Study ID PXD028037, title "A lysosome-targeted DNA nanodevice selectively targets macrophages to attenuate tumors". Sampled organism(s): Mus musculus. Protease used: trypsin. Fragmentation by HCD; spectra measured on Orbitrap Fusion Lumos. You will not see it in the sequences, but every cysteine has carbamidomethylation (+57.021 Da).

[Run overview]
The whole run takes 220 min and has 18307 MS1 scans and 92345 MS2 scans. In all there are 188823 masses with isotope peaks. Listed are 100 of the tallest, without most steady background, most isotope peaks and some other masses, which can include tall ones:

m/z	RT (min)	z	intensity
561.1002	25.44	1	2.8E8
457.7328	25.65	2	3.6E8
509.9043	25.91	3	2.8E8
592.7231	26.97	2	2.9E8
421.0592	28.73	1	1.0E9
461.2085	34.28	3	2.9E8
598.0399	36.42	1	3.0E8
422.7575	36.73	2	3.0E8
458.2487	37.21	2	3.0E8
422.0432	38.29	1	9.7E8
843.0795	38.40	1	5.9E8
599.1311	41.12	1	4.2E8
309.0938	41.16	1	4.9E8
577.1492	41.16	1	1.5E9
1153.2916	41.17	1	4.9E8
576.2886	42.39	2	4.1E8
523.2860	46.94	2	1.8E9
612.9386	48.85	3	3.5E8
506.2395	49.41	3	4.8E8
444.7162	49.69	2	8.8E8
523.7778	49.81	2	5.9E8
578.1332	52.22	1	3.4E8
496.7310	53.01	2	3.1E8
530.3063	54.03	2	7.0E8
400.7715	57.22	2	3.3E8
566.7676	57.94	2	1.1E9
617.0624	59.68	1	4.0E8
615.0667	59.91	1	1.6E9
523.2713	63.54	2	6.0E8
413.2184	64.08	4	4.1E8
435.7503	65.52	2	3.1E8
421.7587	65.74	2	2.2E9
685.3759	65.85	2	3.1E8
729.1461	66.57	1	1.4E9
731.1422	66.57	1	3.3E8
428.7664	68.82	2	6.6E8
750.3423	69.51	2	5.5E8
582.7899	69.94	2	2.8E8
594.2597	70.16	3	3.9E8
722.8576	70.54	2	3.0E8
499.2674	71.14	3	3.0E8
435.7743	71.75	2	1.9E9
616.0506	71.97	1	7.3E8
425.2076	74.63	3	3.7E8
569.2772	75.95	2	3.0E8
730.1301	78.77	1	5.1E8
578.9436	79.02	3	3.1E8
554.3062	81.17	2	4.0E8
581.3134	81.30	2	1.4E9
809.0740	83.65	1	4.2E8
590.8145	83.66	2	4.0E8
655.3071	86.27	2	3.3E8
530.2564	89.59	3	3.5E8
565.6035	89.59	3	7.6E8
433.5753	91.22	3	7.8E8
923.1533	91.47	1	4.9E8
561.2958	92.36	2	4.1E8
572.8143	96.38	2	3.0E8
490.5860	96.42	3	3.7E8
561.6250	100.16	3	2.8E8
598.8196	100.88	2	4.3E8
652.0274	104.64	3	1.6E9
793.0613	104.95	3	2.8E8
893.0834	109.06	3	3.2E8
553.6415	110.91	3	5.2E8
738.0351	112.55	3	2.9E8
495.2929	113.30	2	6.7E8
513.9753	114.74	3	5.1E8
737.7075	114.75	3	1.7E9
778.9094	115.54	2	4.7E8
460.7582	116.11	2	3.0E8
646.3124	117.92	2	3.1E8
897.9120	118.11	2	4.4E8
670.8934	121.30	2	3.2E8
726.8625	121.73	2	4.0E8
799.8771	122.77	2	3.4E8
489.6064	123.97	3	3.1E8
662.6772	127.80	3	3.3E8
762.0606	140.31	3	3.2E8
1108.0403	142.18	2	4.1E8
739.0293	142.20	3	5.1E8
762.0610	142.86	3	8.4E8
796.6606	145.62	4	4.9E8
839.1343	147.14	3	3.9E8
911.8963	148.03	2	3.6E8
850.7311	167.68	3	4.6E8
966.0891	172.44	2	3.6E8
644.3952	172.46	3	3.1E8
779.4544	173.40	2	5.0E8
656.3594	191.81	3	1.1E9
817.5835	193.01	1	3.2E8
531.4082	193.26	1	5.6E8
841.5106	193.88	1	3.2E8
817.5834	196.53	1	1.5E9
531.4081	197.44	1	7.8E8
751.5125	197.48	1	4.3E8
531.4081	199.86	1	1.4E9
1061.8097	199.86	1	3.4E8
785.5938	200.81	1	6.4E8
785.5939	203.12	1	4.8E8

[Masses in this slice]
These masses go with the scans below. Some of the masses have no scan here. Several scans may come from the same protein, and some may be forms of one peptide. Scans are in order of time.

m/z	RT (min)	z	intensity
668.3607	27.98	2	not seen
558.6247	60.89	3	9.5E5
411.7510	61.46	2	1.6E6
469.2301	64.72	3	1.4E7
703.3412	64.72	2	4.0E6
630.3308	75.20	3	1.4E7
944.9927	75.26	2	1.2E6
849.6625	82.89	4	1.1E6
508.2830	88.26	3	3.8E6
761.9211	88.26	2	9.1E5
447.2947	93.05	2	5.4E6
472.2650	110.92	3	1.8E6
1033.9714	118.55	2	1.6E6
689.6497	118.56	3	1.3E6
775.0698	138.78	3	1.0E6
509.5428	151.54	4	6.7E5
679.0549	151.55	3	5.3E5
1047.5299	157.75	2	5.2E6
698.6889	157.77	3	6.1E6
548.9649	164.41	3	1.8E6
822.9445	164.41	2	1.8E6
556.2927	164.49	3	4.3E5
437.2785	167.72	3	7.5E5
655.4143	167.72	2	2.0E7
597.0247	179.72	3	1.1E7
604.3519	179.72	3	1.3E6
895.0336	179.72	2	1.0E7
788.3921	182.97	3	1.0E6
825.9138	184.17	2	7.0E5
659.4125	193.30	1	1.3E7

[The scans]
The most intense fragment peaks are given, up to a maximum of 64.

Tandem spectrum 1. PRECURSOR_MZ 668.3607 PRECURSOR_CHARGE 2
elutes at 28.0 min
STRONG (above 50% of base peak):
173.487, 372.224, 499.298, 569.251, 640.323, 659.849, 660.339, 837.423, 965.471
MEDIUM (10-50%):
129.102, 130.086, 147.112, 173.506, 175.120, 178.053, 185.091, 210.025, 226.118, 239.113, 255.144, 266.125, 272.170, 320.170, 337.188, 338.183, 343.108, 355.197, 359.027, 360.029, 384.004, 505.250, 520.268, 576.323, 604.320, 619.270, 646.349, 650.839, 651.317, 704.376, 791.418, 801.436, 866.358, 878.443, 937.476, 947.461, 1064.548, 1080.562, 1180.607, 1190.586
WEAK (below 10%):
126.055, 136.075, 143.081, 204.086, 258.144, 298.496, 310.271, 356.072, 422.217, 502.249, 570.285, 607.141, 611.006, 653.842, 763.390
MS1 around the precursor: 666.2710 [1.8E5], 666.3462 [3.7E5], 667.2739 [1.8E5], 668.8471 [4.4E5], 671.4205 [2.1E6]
Best candidate: THVVREDLNPR (very high, 99%)
Marked peaks: 175.120: y(1), 272.170: y(2), 499.298: y(4), 239.113: b(2), 338.183: b(3), 837.423: b(7), 1064.548: b(9), 255.144: y(2)-NH3, 1080.562: y(9)-NH3, 320.170: b(3)-H2O, 576.323: b(5)-NH3, 704.376: b(6)-H2O, 659.849: prec-NH3++

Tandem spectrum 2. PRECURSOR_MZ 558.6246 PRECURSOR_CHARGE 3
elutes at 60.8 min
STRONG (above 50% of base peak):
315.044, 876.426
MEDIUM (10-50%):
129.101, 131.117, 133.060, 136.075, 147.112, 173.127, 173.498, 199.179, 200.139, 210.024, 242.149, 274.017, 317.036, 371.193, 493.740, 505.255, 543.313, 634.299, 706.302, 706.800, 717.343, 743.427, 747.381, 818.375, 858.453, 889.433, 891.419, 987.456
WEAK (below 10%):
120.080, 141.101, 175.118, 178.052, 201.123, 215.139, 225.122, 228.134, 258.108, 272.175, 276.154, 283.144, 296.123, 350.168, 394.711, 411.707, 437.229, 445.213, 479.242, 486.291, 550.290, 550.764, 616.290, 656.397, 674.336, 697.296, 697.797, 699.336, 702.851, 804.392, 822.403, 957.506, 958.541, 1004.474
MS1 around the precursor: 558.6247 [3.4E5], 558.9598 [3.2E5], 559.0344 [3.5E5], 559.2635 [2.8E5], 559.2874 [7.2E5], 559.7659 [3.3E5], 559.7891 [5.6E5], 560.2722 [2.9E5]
Best candidate: KKDDETVDSLGPLEK (very high, 99%)
Marked peaks: 147.112: y(1), 276.154: y(2), 486.291: y(4), 543.313: y(5), 656.397: y(6), 743.427: y(7), 858.453: y(8), 129.101: b(2)++, 616.290: b(5), 717.343: b(6), 699.336: b(6)-H2O, 350.168: b(6)-H2O++

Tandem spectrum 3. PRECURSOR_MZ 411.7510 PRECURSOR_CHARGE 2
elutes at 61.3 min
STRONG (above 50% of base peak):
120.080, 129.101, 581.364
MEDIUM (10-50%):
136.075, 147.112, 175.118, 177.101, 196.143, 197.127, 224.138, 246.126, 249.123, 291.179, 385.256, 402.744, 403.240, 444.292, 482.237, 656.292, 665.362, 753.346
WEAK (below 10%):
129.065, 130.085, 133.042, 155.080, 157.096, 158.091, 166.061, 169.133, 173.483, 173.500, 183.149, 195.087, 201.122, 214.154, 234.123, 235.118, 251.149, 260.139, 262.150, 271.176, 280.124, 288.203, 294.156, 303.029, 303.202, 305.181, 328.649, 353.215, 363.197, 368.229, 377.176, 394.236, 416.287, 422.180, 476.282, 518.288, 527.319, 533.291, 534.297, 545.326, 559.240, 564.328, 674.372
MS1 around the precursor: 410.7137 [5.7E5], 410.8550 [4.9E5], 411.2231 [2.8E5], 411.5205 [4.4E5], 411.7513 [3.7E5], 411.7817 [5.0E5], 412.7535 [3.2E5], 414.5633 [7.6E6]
Best candidate: QLHGVLR (high, 95%)
Marked peaks: 175.118: y(1), 288.203: y(2), 444.292: y(4), 291.179: y(5)++, 158.091: y(1)-NH3, 271.176: y(2)-NH3, 564.328: y(5)-NH3, 224.138: b(2)-H2O, 214.154: a(2), 402.744: prec-H2O++, 403.240: prec-NH3++, 294.156: int(HGV)

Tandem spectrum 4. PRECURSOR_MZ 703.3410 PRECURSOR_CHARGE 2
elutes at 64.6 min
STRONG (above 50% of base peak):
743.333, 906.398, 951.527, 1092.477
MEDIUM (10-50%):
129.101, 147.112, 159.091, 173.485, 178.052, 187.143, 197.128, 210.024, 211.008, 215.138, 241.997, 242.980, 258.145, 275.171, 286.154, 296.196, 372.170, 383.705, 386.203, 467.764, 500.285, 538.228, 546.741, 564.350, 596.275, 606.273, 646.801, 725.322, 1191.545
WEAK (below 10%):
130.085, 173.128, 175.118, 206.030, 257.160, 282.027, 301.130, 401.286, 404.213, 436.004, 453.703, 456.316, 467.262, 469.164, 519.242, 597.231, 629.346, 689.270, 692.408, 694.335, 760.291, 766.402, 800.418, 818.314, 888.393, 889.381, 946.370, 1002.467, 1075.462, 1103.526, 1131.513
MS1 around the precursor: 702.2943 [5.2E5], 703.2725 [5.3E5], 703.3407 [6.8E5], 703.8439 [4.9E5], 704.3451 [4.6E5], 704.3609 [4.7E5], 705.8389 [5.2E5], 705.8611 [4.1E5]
Best candidate: LTVWYHSDEQK (very high, 99%)
Marked peaks: 147.112: y(1), 275.171: y(2), 404.213: y(3), 519.242: y(4), 606.273: y(5), 743.333: y(6), 372.170: y(6)++, 906.398: y(7), 453.703: y(7)++, 1092.477: y(8), 546.741: y(8)++, 1191.545: y(9), 596.275: y(9)++, 646.801: y(10)++, 215.138: b(2), 500.285: b(4), 800.418: b(6), 1002.467: b(8), 1131.513: b(9), 129.101: y(1)-H2O, 130.085: y(1)-NH3, 257.160: y(2)-H2O, 258.145: y(2)-NH3, 386.203: y(3)-H2O, 725.322: y(6)-H2O, 888.393: y(7)-H2O, 538.228: y(8)-NH3++, 197.128: b(2)-H2O, 296.196: b(3)-H2O, 187.143: a(2), 694.335: prec-H2O++, 286.154: int(VW), 301.130: int(YH), 159.091: imm(W)

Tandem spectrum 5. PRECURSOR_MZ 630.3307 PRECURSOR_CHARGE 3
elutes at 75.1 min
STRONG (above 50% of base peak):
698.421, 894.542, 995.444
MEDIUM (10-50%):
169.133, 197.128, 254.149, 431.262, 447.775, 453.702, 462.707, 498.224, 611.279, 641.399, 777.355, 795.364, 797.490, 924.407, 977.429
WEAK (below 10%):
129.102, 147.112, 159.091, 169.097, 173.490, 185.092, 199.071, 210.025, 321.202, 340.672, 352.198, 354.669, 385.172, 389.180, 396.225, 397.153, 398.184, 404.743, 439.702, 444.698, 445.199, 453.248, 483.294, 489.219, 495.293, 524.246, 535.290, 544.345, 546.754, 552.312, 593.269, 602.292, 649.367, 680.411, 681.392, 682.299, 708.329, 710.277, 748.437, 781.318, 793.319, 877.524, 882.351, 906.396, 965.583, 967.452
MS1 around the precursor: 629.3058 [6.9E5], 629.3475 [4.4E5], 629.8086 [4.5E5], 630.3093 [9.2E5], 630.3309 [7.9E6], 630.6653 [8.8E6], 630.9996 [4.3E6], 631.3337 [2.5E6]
Best candidate: LTHGDSPSEAPVGPLGQVK (very high, 99%)
Marked peaks: 147.112: y(1), 431.262: y(4), 544.345: y(5), 641.399: y(6), 321.202: y(6)++, 698.421: y(7), 797.490: y(8), 894.542: y(9), 447.775: y(9)++, 965.583: y(10), 483.294: y(10)++, 352.198: b(3), 524.246: b(5), 611.279: b(6), 708.329: b(7), 354.669: b(7)++, 795.364: b(8), 398.184: b(8)++, 924.407: b(9), 462.707: b(9)++, 995.444: b(10), 498.224: b(10)++, 546.754: b(11)++, 129.102: y(1)-H2O, 681.392: y(7)-NH3, 197.128: b(2)-H2O, 593.269: b(6)-H2O, 777.355: b(8)-H2O, 389.180: b(8)-H2O++, 906.396: b(9)-H2O, 453.702: b(9)-H2O++, 977.429: b(10)-H2O, 489.219: b(10)-H2O++, 967.452: a(10), 169.097: int(AP), 185.092: int(SP), 254.149: int(PVG), 385.172: int(PSEA), 396.225: int(PLGQ), 495.293: int(PLGQV)

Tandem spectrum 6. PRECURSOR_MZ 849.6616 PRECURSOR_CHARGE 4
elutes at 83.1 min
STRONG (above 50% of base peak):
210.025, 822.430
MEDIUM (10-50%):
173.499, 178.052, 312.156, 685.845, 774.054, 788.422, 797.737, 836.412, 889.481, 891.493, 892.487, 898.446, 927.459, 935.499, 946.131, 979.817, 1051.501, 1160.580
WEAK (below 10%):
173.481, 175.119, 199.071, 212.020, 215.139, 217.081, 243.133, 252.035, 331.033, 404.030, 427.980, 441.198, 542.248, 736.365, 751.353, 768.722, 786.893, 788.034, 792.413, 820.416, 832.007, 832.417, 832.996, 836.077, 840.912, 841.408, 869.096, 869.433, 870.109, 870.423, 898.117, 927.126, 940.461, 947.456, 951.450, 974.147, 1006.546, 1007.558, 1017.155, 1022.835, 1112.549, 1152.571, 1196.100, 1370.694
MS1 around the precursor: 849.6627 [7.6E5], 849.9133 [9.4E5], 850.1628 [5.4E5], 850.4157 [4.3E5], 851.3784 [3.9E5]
Best candidate: ESLETGSSVDAPPRPYHTTPNSHFGTENVLR (very high, 99%)
Marked peaks: 175.119: y(1), 788.422: y(7), 935.499: y(8), 1370.694: y(12), 685.845: y(12)++, 736.365: y(13)++, 786.893: y(14)++, 1160.580: y(20)++, 774.054: y(20)+++, 1196.100: y(21)++, 797.737: y(21)+++, 836.077: y(22)+++, 869.096: y(23)+++, 898.117: y(24)+++, 927.126: y(25)+++, 946.131: y(26)+++, 979.817: y(27)+++, 1022.835: y(28)+++, 217.081: b(2), 199.071: b(2)-H2O, 312.156: b(3)-H2O, 441.198: b(4)-H2O, 542.248: b(5)-H2O, 836.412: y(22)+++ isotope, 869.433: y(23)+++ isotope, 927.459: y(25)+++ isotope

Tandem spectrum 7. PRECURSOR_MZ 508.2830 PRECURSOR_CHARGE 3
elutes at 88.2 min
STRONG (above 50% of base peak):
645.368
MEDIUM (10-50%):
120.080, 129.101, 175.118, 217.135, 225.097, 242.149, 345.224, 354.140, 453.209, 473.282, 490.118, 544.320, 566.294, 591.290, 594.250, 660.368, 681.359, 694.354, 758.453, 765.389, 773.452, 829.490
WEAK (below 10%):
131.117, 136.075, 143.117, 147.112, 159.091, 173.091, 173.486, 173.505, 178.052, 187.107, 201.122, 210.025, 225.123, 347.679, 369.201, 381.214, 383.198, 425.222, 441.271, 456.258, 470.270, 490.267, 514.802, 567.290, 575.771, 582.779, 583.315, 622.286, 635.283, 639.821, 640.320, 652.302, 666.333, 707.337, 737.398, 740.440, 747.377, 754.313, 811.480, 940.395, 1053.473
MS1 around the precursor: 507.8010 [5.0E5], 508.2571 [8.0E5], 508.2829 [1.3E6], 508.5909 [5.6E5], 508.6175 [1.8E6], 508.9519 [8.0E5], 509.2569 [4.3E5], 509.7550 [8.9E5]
Best candidate: SHEVIQALTAQGIR (very high, 99%)
Marked peaks: 175.118: y(1), 345.224: y(3), 473.282: y(4), 544.320: y(5), 645.368: y(6), 758.453: y(7), 829.490: y(8), 225.097: b(2), 354.140: b(3), 453.209: b(4), 566.294: b(5), 694.354: b(6), 347.679: b(6)++, 765.389: b(7), 383.198: b(7)++, 490.267: b(9)++, 456.258: y(4)-NH3, 740.440: y(7)-H2O, 811.480: y(8)-H2O, 470.270: y(9)-H2O++, 747.377: b(7)-H2O, 737.398: a(7), 173.091: int(TA), 242.149: int(IQ)

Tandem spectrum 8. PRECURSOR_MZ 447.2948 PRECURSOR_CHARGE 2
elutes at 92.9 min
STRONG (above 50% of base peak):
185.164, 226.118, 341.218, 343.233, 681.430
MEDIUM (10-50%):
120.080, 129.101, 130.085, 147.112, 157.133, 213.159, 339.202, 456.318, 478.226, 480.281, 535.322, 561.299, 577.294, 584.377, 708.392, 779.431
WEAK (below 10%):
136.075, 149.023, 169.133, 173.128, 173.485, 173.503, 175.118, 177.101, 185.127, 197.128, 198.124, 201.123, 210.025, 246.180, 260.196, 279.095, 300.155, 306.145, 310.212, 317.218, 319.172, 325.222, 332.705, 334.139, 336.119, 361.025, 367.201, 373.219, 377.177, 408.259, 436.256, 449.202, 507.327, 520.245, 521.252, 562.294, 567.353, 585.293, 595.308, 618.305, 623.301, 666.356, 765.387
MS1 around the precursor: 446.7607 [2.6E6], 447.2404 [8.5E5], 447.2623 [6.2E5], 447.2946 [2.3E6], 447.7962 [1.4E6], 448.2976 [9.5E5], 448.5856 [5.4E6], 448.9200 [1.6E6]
Best candidate: VLPQIPVK (very high, 99%)
Marked peaks: 147.112: y(1), 246.180: y(2), 343.233: y(3), 456.318: y(4), 584.377: y(5), 681.430: y(6), 341.218: y(6)++, 213.159: b(2), 310.212: b(3), 129.101: y(1)-H2O, 130.085: y(1)-NH3, 325.222: y(3)-H2O, 567.353: y(5)-NH3, 332.705: y(6)-NH3++, 185.164: a(2), 169.133: int(PV-CO), 197.128: int(PV), 198.124: int(PQ-CO), 226.118: int(PQ), 339.202: int(LPQ), 436.256: int(PQIP), 535.322: int(PQIPV)
Another precursor seems to contribute: MKFNPFVTSDR [z=3] - 175.118: y(1), 377.177: y(3), 478.226: y(4), 521.252: b(4), 577.294: y(5), 618.305: b(5)

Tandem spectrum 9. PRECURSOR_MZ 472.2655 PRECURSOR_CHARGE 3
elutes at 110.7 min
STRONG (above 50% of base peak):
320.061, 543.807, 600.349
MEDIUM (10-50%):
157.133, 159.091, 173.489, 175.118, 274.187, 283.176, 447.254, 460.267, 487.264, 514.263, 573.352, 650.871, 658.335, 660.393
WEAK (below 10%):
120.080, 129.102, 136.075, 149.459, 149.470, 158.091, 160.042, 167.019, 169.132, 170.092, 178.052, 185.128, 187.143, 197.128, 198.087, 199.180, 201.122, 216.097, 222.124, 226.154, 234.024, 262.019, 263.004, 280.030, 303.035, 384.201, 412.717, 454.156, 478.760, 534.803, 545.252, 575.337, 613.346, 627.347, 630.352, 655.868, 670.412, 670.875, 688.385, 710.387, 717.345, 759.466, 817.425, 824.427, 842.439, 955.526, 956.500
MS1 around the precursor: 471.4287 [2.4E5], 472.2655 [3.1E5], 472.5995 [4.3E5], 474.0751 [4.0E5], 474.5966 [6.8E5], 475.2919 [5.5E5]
Best candidate: GGTLLREDLWVR (very high, 99%)
Marked peaks: 175.118: y(1), 274.187: y(2), 460.267: y(3), 573.352: y(4), 688.385: y(5), 817.425: y(6), 487.264: y(7)++, 543.807: y(8)++, 600.349: y(9)++, 650.871: y(10)++, 216.097: b(3), 842.439: b(8), 955.526: b(9), 158.091: y(1)-NH3, 222.124: y(3)-NH3++, 956.500: y(7)-NH3, 478.760: y(7)-NH3++, 534.803: y(8)-H2O++, 670.875: y(11)-NH3++, 198.087: b(3)-H2O, 710.387: b(7)-NH3, 824.427: b(8)-H2O, 412.717: b(8)-H2O++, 514.263: int(LRED), 159.091: imm(W)

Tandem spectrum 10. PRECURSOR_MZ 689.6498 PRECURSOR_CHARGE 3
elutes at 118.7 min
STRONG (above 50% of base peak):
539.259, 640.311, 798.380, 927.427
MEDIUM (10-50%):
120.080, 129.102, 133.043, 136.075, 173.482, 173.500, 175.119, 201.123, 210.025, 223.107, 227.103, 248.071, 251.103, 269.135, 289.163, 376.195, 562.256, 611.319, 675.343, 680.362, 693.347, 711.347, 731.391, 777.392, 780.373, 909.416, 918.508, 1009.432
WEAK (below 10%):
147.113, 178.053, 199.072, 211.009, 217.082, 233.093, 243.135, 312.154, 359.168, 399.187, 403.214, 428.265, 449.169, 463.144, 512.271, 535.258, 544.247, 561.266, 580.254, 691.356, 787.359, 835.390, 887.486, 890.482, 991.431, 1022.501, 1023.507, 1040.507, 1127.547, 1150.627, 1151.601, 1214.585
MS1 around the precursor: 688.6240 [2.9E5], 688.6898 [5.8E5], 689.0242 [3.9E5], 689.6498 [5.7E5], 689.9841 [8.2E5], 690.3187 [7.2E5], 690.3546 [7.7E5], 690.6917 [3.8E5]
Best candidate: YSESLLCSSLESATYSNR (very high, 99%)
Marked peaks: 175.119: y(1), 289.163: y(2), 376.195: y(3), 539.259: y(4), 640.311: y(5), 711.347: y(6), 798.380: y(7), 927.427: y(8), 1040.507: y(9), 1127.547: y(10), 1214.585: y(11), 251.103: b(2), 580.254: b(5), 693.347: b(6), 359.168: y(3)-NH3, 780.373: y(7)-H2O, 909.416: y(8)-H2O, 1022.501: y(9)-H2O, 835.390: y(15)-H2O++, 233.093: b(2)-H2O, 449.169: b(4)-H2O, 562.256: b(5)-H2O, 675.343: b(6)-H2O, 1009.432: b(9)-H2O, 223.107: a(2), 199.072: int(SE-H2O), 201.123: int(SL), 217.082: int(SE), 243.135: int(LE), 248.071: int(CS), 133.043: imm(C(cam)), 136.075: imm(Y), 1023.507: y(9)-H2O isotope

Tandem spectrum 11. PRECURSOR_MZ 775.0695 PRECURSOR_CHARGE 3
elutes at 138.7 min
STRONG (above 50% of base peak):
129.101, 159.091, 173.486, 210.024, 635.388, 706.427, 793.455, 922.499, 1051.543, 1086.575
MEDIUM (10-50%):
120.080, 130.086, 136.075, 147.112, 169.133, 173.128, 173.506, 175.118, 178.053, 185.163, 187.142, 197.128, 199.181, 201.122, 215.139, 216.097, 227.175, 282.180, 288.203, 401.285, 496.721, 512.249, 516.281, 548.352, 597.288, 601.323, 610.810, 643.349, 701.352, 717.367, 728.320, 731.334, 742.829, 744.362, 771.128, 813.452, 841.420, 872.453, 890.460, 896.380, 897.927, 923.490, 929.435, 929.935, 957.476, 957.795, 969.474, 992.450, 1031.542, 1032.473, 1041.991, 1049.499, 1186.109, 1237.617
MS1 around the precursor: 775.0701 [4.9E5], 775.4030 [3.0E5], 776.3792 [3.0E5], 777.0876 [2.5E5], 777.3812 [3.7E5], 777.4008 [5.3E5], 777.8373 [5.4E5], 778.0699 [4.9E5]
Best candidate: TKTVSQSSAPVWEESASFLIR (very high, 98%)
Marked peaks: 175.118: y(1), 288.203: y(2), 401.285: y(3), 548.352: y(4), 635.388: y(5), 706.427: y(6), 793.455: y(7), 922.499: y(8), 1051.543: y(9), 1237.617: y(10), 717.367: y(12)++, 890.460: b(9), 1086.575: b(11), 701.352: b(13)++, 610.810: y(10)-NH3++, 872.453: b(9)-H2O, 169.133: int(PV-CO), 173.128: int(TV-CO), 197.128: int(PV), 199.181: int(LI-CO), 201.122: int(TV), 216.097: int(SQ), 227.175: int(LI), 512.249: int(PVWE), 728.320: int(PVWEES), 120.080: imm(F), 159.091: imm(W)

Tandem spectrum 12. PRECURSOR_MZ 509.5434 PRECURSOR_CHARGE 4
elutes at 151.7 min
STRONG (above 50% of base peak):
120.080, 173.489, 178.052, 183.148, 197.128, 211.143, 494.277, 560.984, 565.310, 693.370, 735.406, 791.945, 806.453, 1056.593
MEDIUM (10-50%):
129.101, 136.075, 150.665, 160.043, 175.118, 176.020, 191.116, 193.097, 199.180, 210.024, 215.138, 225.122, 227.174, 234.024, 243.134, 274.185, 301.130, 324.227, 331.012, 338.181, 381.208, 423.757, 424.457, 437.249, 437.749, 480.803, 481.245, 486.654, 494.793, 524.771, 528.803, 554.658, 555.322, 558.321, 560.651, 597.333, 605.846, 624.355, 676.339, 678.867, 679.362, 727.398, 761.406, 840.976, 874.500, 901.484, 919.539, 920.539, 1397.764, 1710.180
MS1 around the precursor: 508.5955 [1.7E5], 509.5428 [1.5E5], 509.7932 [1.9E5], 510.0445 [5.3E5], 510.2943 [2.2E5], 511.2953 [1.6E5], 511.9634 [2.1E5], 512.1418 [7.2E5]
Best candidate: ELLPLIYHHLLQAGYVR (very high, 99%)
Marked peaks: 175.118: y(1), 274.185: y(2), 437.249: y(3), 494.277: y(4), 565.310: y(5), 693.370: y(6), 806.453: y(7), 919.539: y(8), 1056.593: y(9), 528.803: y(9)++, 597.333: y(10)++, 678.867: y(11)++, 735.406: y(12)++, 791.945: y(13)++, 560.651: y(14)+++, 243.134: b(2), 676.339: y(6)-NH3, 225.122: b(2)-H2O, 215.138: a(2), 183.148: int(LP-CO), 199.180: int(LL-CO), 211.143: int(LP), 227.174: int(LL), 301.130: int(YH), 324.227: int(LLP), 624.355: int(PLIYH), 761.406: int(PLIYHH), 136.075: imm(Y), 560.984: y(14)+++ isotope, 920.539: y(8) isotope

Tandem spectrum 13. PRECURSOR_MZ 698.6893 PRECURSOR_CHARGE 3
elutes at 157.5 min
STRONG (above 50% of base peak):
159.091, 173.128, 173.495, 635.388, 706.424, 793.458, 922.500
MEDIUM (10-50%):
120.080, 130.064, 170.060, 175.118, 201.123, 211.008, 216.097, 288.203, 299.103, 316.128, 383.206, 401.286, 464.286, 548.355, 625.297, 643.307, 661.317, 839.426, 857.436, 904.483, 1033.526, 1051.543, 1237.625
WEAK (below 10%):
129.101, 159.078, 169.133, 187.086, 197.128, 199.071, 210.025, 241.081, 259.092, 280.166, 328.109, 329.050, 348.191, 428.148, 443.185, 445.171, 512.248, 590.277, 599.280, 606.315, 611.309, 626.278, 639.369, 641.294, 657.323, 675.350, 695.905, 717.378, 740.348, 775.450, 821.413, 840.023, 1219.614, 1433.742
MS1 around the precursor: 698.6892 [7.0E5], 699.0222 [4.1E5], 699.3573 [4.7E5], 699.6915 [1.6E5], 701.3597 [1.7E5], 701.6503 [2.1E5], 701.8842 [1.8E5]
Against scan 11, this peptide measures about 229.14 Da lighter. Recurring here: that scan's y(4), y(5), y(6), y(7), y(8), y(9), y(10) and y(12)++. Shifted by that mass: scan 11's b(9) to 661.317 (b(7) here), b(11) to 857.436 (b(9) here).
Best candidate: TVSQSSAPVWEESASFLIR (very high, 99%)
Marked peaks: 175.118: y(1), 288.203: y(2), 401.286: y(3), 548.355: y(4), 635.388: y(5), 706.424: y(6), 793.458: y(7), 922.500: y(8), 1051.543: y(9), 1237.625: y(10), 1433.742: y(12), 717.378: y(12)++, 201.123: b(2), 590.277: b(6), 661.317: b(7), 857.436: b(9), 775.450: y(7)-H2O, 904.483: y(8)-H2O, 1033.526: y(9)-H2O, 1219.614: y(10)-H2O, 643.307: b(7)-H2O, 839.426: b(9)-H2O, 173.128: a(2), 159.078: int(SA), 169.133: int(PV-CO), 197.128: int(PV), 216.097: int(SQ), 241.081: int(EE-H2O), 259.092: int(EE), 316.128: int(WE), 348.191: int(SFL), 383.206: int(PVW), 445.171: int(WEE), 512.248: int(PVWE), 641.294: int(PVWEE), 120.080: imm(F), 159.091: imm(W)

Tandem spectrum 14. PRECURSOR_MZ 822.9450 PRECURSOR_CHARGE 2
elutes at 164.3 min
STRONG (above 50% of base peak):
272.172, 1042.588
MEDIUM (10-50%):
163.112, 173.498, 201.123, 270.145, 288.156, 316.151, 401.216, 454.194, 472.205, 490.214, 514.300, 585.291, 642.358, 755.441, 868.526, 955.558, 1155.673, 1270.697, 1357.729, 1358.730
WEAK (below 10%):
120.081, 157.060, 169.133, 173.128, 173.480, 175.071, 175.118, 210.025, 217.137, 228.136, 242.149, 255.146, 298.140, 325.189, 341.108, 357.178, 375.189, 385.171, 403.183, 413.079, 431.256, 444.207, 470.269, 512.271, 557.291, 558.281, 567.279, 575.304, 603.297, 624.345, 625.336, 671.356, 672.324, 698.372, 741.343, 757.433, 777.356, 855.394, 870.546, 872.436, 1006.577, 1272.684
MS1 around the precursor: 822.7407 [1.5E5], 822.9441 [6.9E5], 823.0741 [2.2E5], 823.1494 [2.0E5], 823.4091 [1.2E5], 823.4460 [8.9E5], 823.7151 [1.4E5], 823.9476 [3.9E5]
Best candidate: SSLSDISSLLQIEPR (very high, 99%)
Marked peaks: 175.118: y(1), 272.172: y(2), 401.216: y(3), 514.300: y(4), 642.358: y(5), 755.441: y(6), 868.526: y(7), 955.558: y(8), 1042.588: y(9), 1155.673: y(10), 1270.697: y(11), 1357.729: y(12), 175.071: b(2), 288.156: b(3), 375.189: b(4), 490.214: b(5), 603.297: b(6), 777.356: b(8), 255.146: y(2)-NH3, 624.345: y(5)-H2O, 625.336: y(5)-NH3, 157.060: b(2)-H2O, 270.145: b(3)-H2O, 357.178: b(4)-H2O, 472.205: b(5)-H2O, 585.291: b(6)-H2O, 672.324: b(7)-H2O, 872.436: b(9)-H2O, 575.304: a(6), 173.128: int(SL-CO), 201.123: int(SL), 242.149: int(LQ), 298.140: int(LSD-H2O), 316.151: int(LSD), 403.183: int(SLSD), 1358.730: y(12) isotope

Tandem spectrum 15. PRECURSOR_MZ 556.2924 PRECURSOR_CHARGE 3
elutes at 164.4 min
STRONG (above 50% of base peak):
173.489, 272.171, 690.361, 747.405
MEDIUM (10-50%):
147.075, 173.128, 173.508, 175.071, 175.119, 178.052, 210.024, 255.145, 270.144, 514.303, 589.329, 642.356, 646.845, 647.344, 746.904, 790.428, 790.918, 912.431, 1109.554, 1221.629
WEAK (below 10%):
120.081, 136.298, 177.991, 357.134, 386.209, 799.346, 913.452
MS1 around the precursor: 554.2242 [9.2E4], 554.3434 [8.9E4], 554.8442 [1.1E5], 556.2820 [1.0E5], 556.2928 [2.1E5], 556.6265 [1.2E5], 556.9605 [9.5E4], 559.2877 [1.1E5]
Relative to scan 14, the neutral mass is about 21.98 Da heavier. The peaks in common include scan 14's b(2), y(1), y(2), y(4) and y(5). Moved by the same mass: scan 14's b(8) to 799.346.
Best candidate: SSLSDISSLLQIEPR with a sodium ion in place of a proton (+21.982 Da); the site is not settled (high, 90%)
Marked peaks: 175.119: y(1), 272.171: y(2), 514.303: y(4), 642.356: y(5), 646.845: y(11)++, 690.361: y(12)++, 746.904: y(13)++, 790.428: y(14)++, 175.071: b(2), 799.346: b(8), 912.431: b(9), 255.145: y(2)-NH3, 270.144: b(3)-H2O, 147.075: a(2), 647.344: y(11)++ isotope, 747.405: y(13)++ isotope

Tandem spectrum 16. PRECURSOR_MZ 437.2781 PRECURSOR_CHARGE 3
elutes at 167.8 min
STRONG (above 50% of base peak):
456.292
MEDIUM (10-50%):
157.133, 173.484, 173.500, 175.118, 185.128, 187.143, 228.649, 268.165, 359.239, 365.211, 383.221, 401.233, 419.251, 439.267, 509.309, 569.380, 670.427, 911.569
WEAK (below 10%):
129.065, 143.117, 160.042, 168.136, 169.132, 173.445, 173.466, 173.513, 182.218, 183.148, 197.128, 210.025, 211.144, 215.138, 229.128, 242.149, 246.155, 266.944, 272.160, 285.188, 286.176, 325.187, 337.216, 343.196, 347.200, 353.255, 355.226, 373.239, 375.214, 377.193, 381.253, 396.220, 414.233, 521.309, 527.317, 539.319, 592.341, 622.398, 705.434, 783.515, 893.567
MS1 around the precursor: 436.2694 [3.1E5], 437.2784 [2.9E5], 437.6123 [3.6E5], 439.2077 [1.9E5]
Best candidate: ALTLGALTLPLAR (very high, 99%)
Marked peaks: 175.118: y(1), 246.155: y(2), 359.239: y(3), 456.292: y(4), 228.649: y(4)++, 569.380: y(5), 285.188: y(5)++, 670.427: y(6), 783.515: y(7), 911.569: y(9), 185.128: b(2), 286.176: b(3), 527.317: b(6), 229.128: y(2)-NH3, 439.267: y(4)-NH3, 893.567: y(9)-H2O, 268.165: b(3)-H2O, 381.253: b(4)-H2O, 509.309: b(6)-H2O, 622.398: b(7)-H2O, 157.133: a(2), 129.065: int(GA), 183.148: int(LP-CO), 187.143: int(LT-CO), 197.128: int(LT-H2O), 211.144: int(LP), 215.138: int(LT), 242.149: int(LGA), 272.160: int(TLG), 343.196: int(TLGA)

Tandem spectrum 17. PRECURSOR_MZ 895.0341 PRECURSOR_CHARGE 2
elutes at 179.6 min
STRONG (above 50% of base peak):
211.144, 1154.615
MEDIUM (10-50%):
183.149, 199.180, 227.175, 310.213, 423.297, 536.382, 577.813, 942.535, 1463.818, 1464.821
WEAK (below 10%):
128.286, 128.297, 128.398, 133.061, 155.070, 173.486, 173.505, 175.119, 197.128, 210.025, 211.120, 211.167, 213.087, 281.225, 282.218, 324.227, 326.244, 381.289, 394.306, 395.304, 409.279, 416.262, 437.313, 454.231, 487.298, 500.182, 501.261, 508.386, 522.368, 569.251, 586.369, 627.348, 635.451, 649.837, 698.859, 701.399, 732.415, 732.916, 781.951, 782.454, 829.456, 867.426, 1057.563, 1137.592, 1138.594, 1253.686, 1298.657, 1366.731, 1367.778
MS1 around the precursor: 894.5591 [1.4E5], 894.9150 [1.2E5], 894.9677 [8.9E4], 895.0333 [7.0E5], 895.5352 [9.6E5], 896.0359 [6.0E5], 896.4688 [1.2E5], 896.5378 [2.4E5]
Best candidate: LLVPLVPDLQDVAQLR (very high, 99%)
Marked peaks: 175.119: y(1), 416.262: y(3), 487.298: y(4), 586.369: y(5), 701.399: y(6), 829.456: y(7), 942.535: y(8), 1057.563: y(9), 1154.615: y(10), 577.813: y(10)++, 1253.686: y(11), 627.348: y(11)++, 1463.818: y(13), 732.415: y(13)++, 781.951: y(14)++, 227.175: b(2), 326.244: b(3), 423.297: b(4), 536.382: b(5), 635.451: b(6), 1137.592: y(10)-NH3, 199.180: a(2), 395.304: a(4), 508.386: a(5), 183.149: int(PL-CO), 197.128: int(VP), 211.144: int(PL), 213.087: int(PD), 310.213: int(LVP), 409.279: int(VPLV), 454.231: int(PDLQ), 732.916: y(13)++ isotope, 782.454: y(14)++ isotope, 1138.594: y(10)-NH3 isotope, 1464.821: y(13) isotope

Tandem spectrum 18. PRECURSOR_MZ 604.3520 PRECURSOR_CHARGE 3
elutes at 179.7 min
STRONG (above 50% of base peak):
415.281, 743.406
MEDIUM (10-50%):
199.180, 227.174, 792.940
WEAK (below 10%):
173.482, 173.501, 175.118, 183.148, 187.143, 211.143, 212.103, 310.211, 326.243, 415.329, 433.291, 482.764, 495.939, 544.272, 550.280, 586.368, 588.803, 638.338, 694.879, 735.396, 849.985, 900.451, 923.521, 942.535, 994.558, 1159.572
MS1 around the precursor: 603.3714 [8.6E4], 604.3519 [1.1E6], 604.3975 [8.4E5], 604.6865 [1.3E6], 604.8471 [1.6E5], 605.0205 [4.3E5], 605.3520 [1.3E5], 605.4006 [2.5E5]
Relative to scan 17, the neutral mass is about 21.98 Da heavier. Recurring here: that scan's b(2), b(3), y(1), y(5) and y(8). Shifted by that mass, divided by the ion's charge: that scan's y(10)++ to 588.803, y(11)++ to 638.338, y(13)++ to 743.406, y(14)++ to 792.940.
Best candidate: LLVPLVPDLQDVAQLR and a sodium ion in place of a proton (+21.982 Da), position not fixed by the fragments (high, 90%)
Marked peaks: 175.118: y(1), 586.368: y(5), 942.535: y(8), 588.803: y(10)++, 638.338: y(11)++, 694.879: y(12)++, 743.406: y(13)++, 495.939: y(13)+++, 792.940: y(14)++, 227.174: b(2), 326.243: b(3), 1159.572: y(10)-NH3, 199.180: a(2), 183.148: int(PL-CO), 211.143: int(PL), 310.211: int(LVP), 544.272: int(PLVPD[Cation:Na])

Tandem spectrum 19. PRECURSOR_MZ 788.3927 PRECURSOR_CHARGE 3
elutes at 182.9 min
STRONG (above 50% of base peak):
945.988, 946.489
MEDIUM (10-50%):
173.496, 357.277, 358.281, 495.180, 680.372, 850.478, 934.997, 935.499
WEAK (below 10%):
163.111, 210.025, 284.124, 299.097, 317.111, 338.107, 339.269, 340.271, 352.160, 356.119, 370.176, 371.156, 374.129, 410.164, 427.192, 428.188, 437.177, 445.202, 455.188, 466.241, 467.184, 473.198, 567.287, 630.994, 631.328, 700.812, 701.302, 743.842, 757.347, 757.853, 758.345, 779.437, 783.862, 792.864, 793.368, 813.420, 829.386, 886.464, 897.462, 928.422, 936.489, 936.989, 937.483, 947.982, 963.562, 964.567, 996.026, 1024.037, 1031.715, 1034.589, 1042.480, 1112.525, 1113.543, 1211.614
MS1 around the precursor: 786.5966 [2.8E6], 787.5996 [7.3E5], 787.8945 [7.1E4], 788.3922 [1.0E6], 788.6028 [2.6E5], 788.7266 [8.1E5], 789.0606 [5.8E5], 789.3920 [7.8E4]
Best candidate: DGGSGVPPAGPGAASEALAVLTSFGR, carrying a sodium ion in place of a proton (+21.982 Da) at an undetermined site (low, 40%)
Marked peaks: 466.241: y(4), 567.287: y(5), 680.372: y(6), 779.437: y(7), 850.478: y(8), 963.562: y(9), 1034.589: y(10), 813.420: y(17)++, 897.462: y(19)++, 945.988: y(20)++, 1024.037: y(22)++, 317.111: b(4), 374.129: b(5), 473.198: b(6), 936.989: y(20)-H2O++, 937.483: y(20)-NH3++, 299.097: b(4)-H2O, 356.119: b(5)-H2O, 455.188: b(6)-H2O, 445.202: a(6), 946.489: y(20)++ isotope, 964.567: y(9) isotope

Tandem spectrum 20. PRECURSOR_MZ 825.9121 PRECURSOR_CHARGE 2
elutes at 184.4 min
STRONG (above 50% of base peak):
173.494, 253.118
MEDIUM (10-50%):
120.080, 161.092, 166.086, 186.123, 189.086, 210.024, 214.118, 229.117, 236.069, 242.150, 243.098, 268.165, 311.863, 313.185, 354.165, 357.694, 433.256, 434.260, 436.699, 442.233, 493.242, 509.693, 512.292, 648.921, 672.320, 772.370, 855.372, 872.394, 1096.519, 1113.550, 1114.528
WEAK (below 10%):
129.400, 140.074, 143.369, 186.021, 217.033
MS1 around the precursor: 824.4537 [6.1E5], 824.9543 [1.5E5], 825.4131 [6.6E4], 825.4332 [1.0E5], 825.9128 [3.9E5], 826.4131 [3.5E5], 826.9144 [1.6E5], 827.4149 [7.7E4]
Best candidate: unassigned

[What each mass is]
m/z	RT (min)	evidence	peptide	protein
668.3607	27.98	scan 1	THVVREDLNPR	Esyt1
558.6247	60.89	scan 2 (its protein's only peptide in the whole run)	KKDDETVDSLGPLEK	Cdc23 (rests on one peptide)
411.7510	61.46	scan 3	QLHGVLR	Esyt1
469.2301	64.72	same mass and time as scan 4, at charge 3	LTVWYHSDEQK	Esyt1
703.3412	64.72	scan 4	LTVWYHSDEQK	Esyt1
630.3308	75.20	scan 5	LTHGDSPSEAPVGPLGQVK	Esyt1
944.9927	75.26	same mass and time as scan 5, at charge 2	LTHGDSPSEAPVGPLGQVK	Esyt1
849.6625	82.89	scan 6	ESLETGSSVDAPPRPYHTTPNSHFGTENVLR	Esyt1
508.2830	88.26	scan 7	SHEVIQALTAQGIR	Amdhd2
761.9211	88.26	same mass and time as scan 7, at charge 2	SHEVIQALTAQGIR	Amdhd2
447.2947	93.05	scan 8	VLPQIPVK	Amdhd2
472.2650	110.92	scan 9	GGTLLREDLWVR	Amdhd2
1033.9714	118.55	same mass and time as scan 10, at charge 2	YSESLLCSSLESATYSNR	Tomm34
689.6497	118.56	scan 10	YSESLLCSSLESATYSNR	Tomm34
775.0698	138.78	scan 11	TKTVSQSSAPVWEESASFLIR	Esyt1
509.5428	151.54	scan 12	ELLPLIYHHLLQAGYVR	Tcof1
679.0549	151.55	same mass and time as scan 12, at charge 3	ELLPLIYHHLLQAGYVR	Tcof1
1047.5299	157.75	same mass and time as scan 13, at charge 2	TVSQSSAPVWEESASFLIR	Esyt1
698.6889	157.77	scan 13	TVSQSSAPVWEESASFLIR	Esyt1
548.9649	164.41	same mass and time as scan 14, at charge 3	SSLSDISSLLQIEPR	Tomm34
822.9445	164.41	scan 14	SSLSDISSLLQIEPR	Tomm34
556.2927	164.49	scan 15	SSLSDISSLLQIEPR, carrying a sodium ion in place of a proton (+21.982 Da) at an undetermined site	Tomm34
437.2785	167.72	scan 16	ALTLGALTLPLAR	Esyt1
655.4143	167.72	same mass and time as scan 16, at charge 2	ALTLGALTLPLAR	Esyt1
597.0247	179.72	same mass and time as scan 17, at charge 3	LLVPLVPDLQDVAQLR	Esyt1
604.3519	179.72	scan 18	LLVPLVPDLQDVAQLR, carrying a sodium ion in place of a proton (+21.982 Da) at an undetermined site	Esyt1
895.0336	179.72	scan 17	LLVPLVPDLQDVAQLR	Esyt1
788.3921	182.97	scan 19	DGGSGVPPAGPGAASEALAVLTSFGR and a sodium ion in place of a proton (+21.982 Da), position not fixed by the fragments (only a guess)	Esyt1, if the peptide is right
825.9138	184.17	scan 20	no label	-
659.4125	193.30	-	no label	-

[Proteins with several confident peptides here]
- Scans 1, 3, 4, 5, 6, 11, 13, 16, 17 and 18: 9 peptides of Extended synaptotagmin-1 (Esyt1, Q3U7R1). These scans cover residues 228-234, 298-313, 541-553, 607-637, 676-686, 821-841 and 946-975 of its 1092 residues. Scan 19 may belong here too.
- Scans 7, 8 and 9: 3 peptides of N-acetylglucosamine-6-phosphate deacetylase (Amdhd2, Q8JZV7). These scans cover residues 23-34, 121-128 and 193-206 of its 409 residues.
- Scans 10, 14 and 15: 2 peptides of Mitochondrial import receptor subunit TOM34 (Tomm34, Q9CYG7). These scans cover residues 216-233 and 279-293 of its 309 residues.